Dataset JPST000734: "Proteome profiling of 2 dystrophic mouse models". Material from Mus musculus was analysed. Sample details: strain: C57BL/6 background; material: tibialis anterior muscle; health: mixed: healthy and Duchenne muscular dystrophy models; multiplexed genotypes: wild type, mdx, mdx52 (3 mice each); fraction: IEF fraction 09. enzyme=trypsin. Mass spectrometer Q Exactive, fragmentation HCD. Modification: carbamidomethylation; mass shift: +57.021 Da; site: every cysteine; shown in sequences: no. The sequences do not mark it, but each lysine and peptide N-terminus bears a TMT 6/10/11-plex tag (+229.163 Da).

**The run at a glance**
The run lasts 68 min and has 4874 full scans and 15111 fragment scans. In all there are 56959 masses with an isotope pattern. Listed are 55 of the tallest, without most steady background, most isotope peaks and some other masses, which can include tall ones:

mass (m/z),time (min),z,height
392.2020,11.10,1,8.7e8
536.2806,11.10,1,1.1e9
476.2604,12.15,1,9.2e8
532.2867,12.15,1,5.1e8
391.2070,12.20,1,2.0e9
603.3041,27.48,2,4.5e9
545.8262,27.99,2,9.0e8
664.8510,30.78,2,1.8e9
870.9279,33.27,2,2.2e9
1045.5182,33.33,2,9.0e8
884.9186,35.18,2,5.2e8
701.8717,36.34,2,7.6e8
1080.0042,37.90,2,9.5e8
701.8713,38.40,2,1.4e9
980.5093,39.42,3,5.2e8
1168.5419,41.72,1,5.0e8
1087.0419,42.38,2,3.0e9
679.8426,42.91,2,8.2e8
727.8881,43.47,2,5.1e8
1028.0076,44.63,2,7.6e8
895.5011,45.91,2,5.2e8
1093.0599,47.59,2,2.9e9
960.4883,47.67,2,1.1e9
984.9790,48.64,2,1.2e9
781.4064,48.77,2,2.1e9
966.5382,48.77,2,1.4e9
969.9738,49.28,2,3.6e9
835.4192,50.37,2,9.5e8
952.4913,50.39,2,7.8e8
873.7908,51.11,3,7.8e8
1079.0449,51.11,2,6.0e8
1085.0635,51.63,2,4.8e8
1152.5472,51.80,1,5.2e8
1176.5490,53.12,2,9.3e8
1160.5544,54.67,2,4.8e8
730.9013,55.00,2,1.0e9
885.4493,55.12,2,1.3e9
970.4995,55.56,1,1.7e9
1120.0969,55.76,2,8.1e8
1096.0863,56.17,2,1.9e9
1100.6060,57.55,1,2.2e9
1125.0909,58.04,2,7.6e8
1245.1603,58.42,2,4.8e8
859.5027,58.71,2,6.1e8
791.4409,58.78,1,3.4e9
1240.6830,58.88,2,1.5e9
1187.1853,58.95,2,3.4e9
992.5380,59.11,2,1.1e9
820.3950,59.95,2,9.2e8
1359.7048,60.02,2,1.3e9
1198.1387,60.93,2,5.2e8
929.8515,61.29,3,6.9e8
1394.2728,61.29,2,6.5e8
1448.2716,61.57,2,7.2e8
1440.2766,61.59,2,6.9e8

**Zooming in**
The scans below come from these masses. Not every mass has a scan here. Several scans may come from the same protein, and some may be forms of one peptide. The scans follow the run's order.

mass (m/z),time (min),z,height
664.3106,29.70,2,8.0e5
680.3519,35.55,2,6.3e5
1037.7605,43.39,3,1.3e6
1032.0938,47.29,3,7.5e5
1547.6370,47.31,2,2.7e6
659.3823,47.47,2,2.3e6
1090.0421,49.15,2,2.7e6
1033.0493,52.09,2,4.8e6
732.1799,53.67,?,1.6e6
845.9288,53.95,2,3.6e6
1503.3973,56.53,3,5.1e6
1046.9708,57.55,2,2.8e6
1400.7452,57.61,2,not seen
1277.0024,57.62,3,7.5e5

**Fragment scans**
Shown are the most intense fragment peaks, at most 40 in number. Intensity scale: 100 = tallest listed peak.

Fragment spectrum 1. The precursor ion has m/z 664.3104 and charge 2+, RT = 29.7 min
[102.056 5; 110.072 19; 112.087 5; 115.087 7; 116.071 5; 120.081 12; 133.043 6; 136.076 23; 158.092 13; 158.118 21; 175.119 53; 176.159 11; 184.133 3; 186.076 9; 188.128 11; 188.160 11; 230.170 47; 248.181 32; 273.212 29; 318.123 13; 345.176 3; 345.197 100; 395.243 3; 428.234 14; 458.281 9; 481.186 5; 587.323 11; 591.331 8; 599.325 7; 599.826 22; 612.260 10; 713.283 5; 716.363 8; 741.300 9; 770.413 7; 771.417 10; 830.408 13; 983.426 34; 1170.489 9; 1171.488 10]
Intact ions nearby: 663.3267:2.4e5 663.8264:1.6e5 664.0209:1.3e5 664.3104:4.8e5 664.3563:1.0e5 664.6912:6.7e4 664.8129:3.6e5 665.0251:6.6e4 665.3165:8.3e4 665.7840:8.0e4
Possible peptides:
* N[Deamidated]LEENYCR - 99%
Source protein: Plasminogen (Plg, P20918)
Assignments: 345.197 -> b1, 175.119 -> y1, 230.170 -> whole tag, 983.426 -> y7, 136.076 -> imm Y, 830.408 -> b5, 318.123 -> y2-NH3, 158.092 -> y1-NH3, 587.323 -> b3, 612.260 -> y4, 741.300 -> y5, 458.281 -> b2, 716.363 -> b4, 133.043 -> imm C(cam), 112.087 -> imm R-NH3, 102.056 -> imm E, 481.186 -> y3-NH3

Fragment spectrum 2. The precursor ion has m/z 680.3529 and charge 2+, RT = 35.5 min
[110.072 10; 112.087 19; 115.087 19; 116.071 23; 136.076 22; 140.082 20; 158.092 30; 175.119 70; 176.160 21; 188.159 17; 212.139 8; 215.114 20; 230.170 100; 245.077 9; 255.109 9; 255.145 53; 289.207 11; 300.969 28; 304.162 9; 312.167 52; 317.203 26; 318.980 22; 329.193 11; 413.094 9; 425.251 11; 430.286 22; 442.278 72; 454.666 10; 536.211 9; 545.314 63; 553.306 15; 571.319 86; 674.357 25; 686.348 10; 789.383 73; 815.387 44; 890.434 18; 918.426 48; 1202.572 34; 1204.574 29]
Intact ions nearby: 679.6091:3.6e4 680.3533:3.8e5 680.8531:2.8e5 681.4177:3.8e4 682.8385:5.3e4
Possible peptides:
* SLDEDELGPR - 99%
Source protein: WASP homolog-associated protein with actin, membranes and microtubules (Whamm, Q571B6)
Assignments: 230.170 -> whole tag, 571.319 -> y5, 789.383 -> b5, 442.278 -> y4, 175.119 -> y1, 545.314 -> b3, 255.145 -> y2-NH3, 312.167 -> y3-NH3, 918.426 -> b6, 815.387 -> y7, 158.092 -> y1-NH3, 317.203 -> b1, 674.357 -> b4, 430.286 -> b2, 112.087 -> imm R-NH3, 890.434 -> a6, 553.306 -> y5-H2O, 329.193 -> y3, 289.207 -> a1, 425.251 -> y4-NH3, 686.348 -> y6, 245.077 -> int(DE)

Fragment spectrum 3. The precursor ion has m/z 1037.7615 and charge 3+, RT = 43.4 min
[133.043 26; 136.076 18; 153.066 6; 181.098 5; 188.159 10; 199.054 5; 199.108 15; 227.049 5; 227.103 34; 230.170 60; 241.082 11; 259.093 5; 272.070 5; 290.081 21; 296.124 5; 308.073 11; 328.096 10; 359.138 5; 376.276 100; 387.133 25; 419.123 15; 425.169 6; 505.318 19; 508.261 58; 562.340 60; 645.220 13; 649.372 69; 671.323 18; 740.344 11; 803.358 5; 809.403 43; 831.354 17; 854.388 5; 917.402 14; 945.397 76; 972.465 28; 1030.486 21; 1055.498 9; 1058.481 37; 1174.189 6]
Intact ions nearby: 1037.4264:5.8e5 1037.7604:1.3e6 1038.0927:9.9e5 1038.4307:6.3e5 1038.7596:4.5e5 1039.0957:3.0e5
Possible peptides:
* YDYCNIPECEEECM[Oxidation]YCSGEK with an M+1 precursor - 85%
* YDYCNIP[Oxidation]ECEEECMYCSGEK with an M+1 precursor - 15%
Source protein: Plasminogen (Plg, P20918)
Assignments (best match): 376.276 -> y1, 945.397 -> b5, 649.372 -> y4, 562.340 -> y3, 230.170 -> whole tag, 508.261 -> b2, 809.403 -> y5, 1058.481 -> b6, 227.103 -> int(PE), 972.465 -> y6, 133.043 -> imm C(cam), 387.133 -> int(PEC), 1030.486 -> a6, 290.081 -> int(EC), 505.318 -> y2, 136.076 -> imm Y, 671.323 -> b3, 831.354 -> b4, 419.123 -> int(ECE), 199.108 -> int(PE-CO), 917.402 -> a5, 645.220 -> int(PECEE), 241.082 -> int(EE-H2O), 308.073 -> int(CM[Oxidation]), 1055.498 -> y7-CH4SO, 259.093 -> int(EE), 272.070 -> int(EC-H2O), 803.358 -> a4

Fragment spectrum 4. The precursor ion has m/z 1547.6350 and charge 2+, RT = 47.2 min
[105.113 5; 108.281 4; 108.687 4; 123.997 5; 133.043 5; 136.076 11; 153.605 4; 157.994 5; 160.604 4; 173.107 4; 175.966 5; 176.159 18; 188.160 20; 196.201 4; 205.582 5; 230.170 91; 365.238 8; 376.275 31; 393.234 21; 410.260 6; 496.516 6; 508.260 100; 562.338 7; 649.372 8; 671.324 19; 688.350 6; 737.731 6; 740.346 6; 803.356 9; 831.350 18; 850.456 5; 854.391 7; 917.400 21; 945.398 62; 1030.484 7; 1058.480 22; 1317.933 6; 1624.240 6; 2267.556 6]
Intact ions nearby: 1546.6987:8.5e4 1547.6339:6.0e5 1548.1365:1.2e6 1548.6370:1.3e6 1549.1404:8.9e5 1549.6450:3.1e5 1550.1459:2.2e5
Possible peptides:
* YDYCNIPECEEECMYCSGEK - 90%
Source protein: Plasminogen (Plg, P20918)
Assignments: 508.260 -> b2, 230.170 -> whole tag, 945.398 -> b5, 376.275 -> y1, 1058.480 -> b6, 917.400 -> a5, 393.234 -> b1, 671.324 -> b3, 831.350 -> b4, 136.076 -> imm Y, 803.356 -> a4, 649.372 -> y4, 365.238 -> a1, 562.338 -> y3, 1030.484 -> a6, 133.043 -> imm C(cam)

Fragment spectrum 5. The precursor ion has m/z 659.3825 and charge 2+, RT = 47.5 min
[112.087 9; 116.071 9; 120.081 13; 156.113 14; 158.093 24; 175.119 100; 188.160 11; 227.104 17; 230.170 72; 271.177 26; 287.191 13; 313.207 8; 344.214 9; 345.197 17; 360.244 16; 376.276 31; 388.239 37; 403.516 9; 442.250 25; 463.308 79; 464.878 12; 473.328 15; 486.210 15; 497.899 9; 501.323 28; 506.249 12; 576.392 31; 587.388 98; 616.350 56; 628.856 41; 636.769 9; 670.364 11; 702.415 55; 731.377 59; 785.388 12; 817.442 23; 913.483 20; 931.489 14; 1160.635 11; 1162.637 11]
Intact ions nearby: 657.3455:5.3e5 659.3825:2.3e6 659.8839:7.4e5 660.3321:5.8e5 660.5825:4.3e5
Possible peptides:
* GTIN[Deamidated]DISVLR - 99%
Source protein: Alanyl-tRNA editing protein Aarsd1 (Aarsd1, Q3THG9)
Assignments: 175.119 -> y1, 587.388 -> y5, 230.170 -> whole tag, 731.377 -> b5, 616.350 -> b4, 702.415 -> y6, 388.239 -> b2, 501.323 -> b3, 271.177 -> y2-NH3, 158.093 -> y1-NH3, 817.442 -> y7, 913.483 -> b7-H2O, 360.244 -> a2, 473.328 -> a3, 931.489 -> b7, 287.191 -> b1, 112.087 -> imm R-NH3

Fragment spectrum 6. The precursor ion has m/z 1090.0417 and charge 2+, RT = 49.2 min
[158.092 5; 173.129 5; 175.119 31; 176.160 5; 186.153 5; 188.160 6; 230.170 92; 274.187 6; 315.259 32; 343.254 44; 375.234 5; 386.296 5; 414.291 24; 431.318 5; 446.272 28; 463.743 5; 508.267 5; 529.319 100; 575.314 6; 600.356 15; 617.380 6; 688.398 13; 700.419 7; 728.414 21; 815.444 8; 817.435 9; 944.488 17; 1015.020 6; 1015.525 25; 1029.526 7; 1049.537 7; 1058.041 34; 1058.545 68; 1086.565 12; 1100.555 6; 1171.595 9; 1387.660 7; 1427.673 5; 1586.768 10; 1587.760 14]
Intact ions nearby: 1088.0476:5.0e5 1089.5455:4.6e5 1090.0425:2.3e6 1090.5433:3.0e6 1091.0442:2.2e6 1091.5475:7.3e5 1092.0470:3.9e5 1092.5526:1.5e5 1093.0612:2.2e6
Possible peptides:
* LADAQSEAAM[Oxidation]EEIEATVR - 99%
Source protein: Iron-sulfur cluster co-chaperone protein HscB (Hscb, Q8K3A0)
Assignments: 529.319 -> b3, 230.170 -> whole tag, 1058.545 -> precursor-CH4SO++ 13C, 343.254 -> b1, 1058.041 -> precursor-CH4SO++, 315.259 -> a1, 175.119 -> y1, 446.272 -> y4, 1015.525 -> b8, 414.291 -> b2, 728.414 -> b5, 944.488 -> b7, 600.356 -> b4, 1587.760 -> b13-H2O 13C, 688.398 -> y6, 1086.565 -> b9, 1586.768 -> b13-H2O, 817.435 -> y7, 1171.595 -> y11-CH4SO, 815.444 -> b6, 700.419 -> a5, 1029.526 -> y9-CH4SO, 1100.555 -> y10-CH4SO, 575.314 -> y5, 274.187 -> y2, 386.296 -> a2, 375.234 -> y3, 158.092 -> y1-NH3

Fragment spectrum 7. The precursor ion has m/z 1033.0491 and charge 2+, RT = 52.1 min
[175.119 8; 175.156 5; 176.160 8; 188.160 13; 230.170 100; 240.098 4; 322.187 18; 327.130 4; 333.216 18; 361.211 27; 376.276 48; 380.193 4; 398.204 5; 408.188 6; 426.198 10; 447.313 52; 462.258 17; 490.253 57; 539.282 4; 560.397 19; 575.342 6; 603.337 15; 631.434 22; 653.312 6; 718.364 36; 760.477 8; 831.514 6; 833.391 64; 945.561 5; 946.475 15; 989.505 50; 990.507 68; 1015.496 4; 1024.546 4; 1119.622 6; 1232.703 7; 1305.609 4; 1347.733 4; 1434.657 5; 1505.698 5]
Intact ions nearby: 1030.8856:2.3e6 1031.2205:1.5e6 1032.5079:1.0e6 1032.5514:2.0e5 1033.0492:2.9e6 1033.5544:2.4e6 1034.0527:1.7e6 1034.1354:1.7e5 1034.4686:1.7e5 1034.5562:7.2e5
Possible peptides:
* MEIDDLSSNAEAIAK - 99%
Source protein: Myosin-8 (Myh8, P13542)
Assignments: 230.170 -> whole tag, 833.391 -> b5, 490.253 -> b2, 447.313 -> y2, 376.276 -> y1, 718.364 -> b4, 361.211 -> b1, 631.434 -> y4, 560.397 -> y3, 333.216 -> a1, 462.258 -> a2, 603.337 -> b3, 946.475 -> b6, 760.477 -> y5, 1232.703 -> y10, 831.514 -> y6, 575.342 -> a3, 1119.622 -> y9, 1505.698 -> b12, 1434.657 -> b11, 945.561 -> y7, 1305.609 -> b10, 1015.496 -> b7-H2O, 1347.733 -> y11

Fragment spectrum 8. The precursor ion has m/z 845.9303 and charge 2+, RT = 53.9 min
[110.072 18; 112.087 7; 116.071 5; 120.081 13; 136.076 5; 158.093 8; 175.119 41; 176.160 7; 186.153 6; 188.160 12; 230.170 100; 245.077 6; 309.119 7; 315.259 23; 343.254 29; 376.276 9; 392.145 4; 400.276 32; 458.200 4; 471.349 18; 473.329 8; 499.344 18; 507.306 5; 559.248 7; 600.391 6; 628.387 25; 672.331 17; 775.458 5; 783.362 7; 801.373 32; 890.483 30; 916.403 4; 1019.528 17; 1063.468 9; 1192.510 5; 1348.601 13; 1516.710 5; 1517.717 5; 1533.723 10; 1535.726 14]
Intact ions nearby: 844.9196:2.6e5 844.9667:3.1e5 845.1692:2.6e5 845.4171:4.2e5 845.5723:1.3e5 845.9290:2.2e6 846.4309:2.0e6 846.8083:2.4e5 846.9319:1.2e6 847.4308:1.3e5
Possible peptides:
* LGVEFDEITAD[Dehydrated]DR - 45%
* LGVEFDEITADD[Dehydrated]R - 45%
Source protein: Fatty acid-binding protein, adipocyte (Fabp4, P04117)
Assignments (best match): 230.170 -> whole tag, 175.119 -> y1, 400.276 -> b2, 801.373 -> y7, 890.483 -> b6, 343.254 -> b1, 628.387 -> b4, 315.259 -> a1, 471.349 -> a3, 499.344 -> b3, 672.331 -> y6, 1019.528 -> b7, 1348.601 -> y12, 120.081 -> imm F, 1063.468 -> y9, 158.093 -> y1-NH3, 112.087 -> imm R-NH3, 783.362 -> y7-H2O, 559.248 -> y5, 600.391 -> a4, 245.077 -> int(DE), 1192.510 -> y10, 775.458 -> b5, 916.403 -> y8, 458.200 -> y4, 392.145 -> int(EFD)

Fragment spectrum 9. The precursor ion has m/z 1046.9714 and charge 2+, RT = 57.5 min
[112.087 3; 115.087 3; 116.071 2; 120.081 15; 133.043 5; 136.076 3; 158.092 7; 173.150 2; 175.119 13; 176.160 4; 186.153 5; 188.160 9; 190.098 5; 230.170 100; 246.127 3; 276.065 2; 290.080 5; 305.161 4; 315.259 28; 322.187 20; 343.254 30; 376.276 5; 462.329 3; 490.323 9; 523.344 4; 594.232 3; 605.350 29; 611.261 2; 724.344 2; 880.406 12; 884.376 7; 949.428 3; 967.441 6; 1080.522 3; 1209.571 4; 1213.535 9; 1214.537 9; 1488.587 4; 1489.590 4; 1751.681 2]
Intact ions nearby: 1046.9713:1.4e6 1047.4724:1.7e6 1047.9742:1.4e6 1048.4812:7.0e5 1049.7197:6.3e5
Possible peptides:
* IFDCDSLECLCEFR - 99%
Source protein: p21-activated protein kinase-interacting protein 1 (Pak1ip1, Q9DCE5)
Assignments: 230.170 -> whole tag, 343.254 -> b1, 605.350 -> b3, 315.259 -> a1, 322.187 -> y2, 120.081 -> imm F, 175.119 -> y1, 880.406 -> b5, 490.323 -> b2, 1214.537 -> y9 13C, 1213.535 -> y9, 158.092 -> y1-NH3, 884.376 -> y6, 967.441 -> b6, 290.080 -> int(EC), 133.043 -> imm C(cam), 1209.571 -> b8, 1489.590 -> y11 13C, 305.161 -> y2-NH3, 1488.587 -> y11, 462.329 -> a2, 594.232 -> y4-NH3, 949.428 -> b6-H2O, 1080.522 -> b7, 112.087 -> imm R-NH3, 611.261 -> y4, 724.344 -> y5, 276.065 -> int(DC)

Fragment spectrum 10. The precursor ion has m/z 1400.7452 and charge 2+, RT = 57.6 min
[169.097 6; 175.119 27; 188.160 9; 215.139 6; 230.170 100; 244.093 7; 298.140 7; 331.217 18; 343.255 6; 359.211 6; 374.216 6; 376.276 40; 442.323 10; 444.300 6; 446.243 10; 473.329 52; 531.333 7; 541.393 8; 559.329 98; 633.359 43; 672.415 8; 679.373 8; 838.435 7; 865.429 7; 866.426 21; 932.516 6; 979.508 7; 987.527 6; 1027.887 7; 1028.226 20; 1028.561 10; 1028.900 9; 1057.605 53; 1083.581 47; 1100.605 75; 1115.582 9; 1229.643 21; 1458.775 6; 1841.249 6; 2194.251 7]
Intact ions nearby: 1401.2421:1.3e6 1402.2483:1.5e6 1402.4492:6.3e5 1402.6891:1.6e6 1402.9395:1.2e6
Possible peptides:
* TLDLSNNQLTEIPAELADCPK - 99%
Source protein: Leucine-rich repeat-containing protein 47 (Lrrc47, Q505F5)
Assignments: 230.170 -> whole tag, 559.329 -> b3, 473.329 -> y2, 633.359 -> y3, 376.276 -> y1, 1229.643 -> y9, 331.217 -> b1, 1115.582 -> b8, 672.415 -> b4, 298.140 -> int(PAE), 531.333 -> a3, 1458.775 -> b11, 987.527 -> b7, 444.300 -> b2, 932.516 -> y6

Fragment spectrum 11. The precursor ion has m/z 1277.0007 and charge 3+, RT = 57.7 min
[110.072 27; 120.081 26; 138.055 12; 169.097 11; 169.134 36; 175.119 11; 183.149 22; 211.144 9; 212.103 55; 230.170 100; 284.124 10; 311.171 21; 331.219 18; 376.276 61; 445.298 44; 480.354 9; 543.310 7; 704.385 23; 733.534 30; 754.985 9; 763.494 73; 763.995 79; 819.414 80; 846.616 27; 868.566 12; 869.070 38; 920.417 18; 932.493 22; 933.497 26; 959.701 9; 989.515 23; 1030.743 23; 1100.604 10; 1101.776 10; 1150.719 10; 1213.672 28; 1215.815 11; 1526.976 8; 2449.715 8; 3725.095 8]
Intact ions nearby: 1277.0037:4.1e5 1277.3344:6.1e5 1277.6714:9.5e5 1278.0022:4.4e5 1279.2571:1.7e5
Possible peptides:
* TMLEDLGM[Oxidation]DDEGDDDPVPLPNVNAAILKK - 99%
Source protein: S-phase kinase-associated protein 1 (Skp1, Q9WTX5)
Assignments: 230.170 -> whole tag, 819.414 -> b5, 763.995 -> y10++ 13C, 763.494 -> y10++, 376.276 -> y1, 212.103 -> int(PN), 733.534 -> y2, 846.616 -> y3, 933.497 -> b6 13C, 989.515 -> b7, 1030.743 -> y5, 704.385 -> b4, 932.493 -> b6, 183.149 -> int(PL-CO), 311.171 -> int(PNV), 331.219 -> b1, 868.566 -> y12++, 1215.815 -> y7, 1101.776 -> y6, 959.701 -> y4, 480.354 -> y4++, 211.144 -> int(PL), 754.985 -> y10-NH3++

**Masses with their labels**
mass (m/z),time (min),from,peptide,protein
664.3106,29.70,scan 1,N[Deamidated]LEENYCR,Plg
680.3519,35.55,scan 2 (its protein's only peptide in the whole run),SLDEDELGPR,Whamm (rests on one peptide)
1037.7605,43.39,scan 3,YDYCNIPECEEECM[Oxidation]YCSGEK with an M+1 precursor (site uncertain),Plg
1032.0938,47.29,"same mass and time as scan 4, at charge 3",YDYCNIPECEEECMYCSGEK,Plg
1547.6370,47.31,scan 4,YDYCNIPECEEECMYCSGEK,Plg
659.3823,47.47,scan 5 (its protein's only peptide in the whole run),GTIN[Deamidated]DISVLR,Aarsd1 (rests on one peptide)
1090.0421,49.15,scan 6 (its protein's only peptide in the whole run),LADAQSEAAM[Oxidation]EEIEATVR,Hscb (rests on one peptide)
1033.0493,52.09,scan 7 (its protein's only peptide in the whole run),MEIDDLSSNAEAIAK,Myh8 (rests on one peptide)
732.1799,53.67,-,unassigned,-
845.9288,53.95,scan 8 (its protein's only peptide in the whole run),LGVEFDEITAD[Dehydrated]DR (site uncertain),Fabp4 (rests on one peptide)
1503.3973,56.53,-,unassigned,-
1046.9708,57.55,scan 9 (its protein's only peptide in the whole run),IFDCDSLECLCEFR,Pak1ip1 (rests on one peptide)
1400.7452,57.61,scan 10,TLDLSNNQLTEIPAELADCPK,Lrrc47
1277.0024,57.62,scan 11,TMLEDLGM[Oxidation]DDEGDDDPVPLPNVNAAILKK,Skp1

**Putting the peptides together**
- Scans 1, 3 and 4: 2 peptides of Plasminogen (Plg, P20918). These scans cover residues 173-192 and 318-325 of its 812 residues.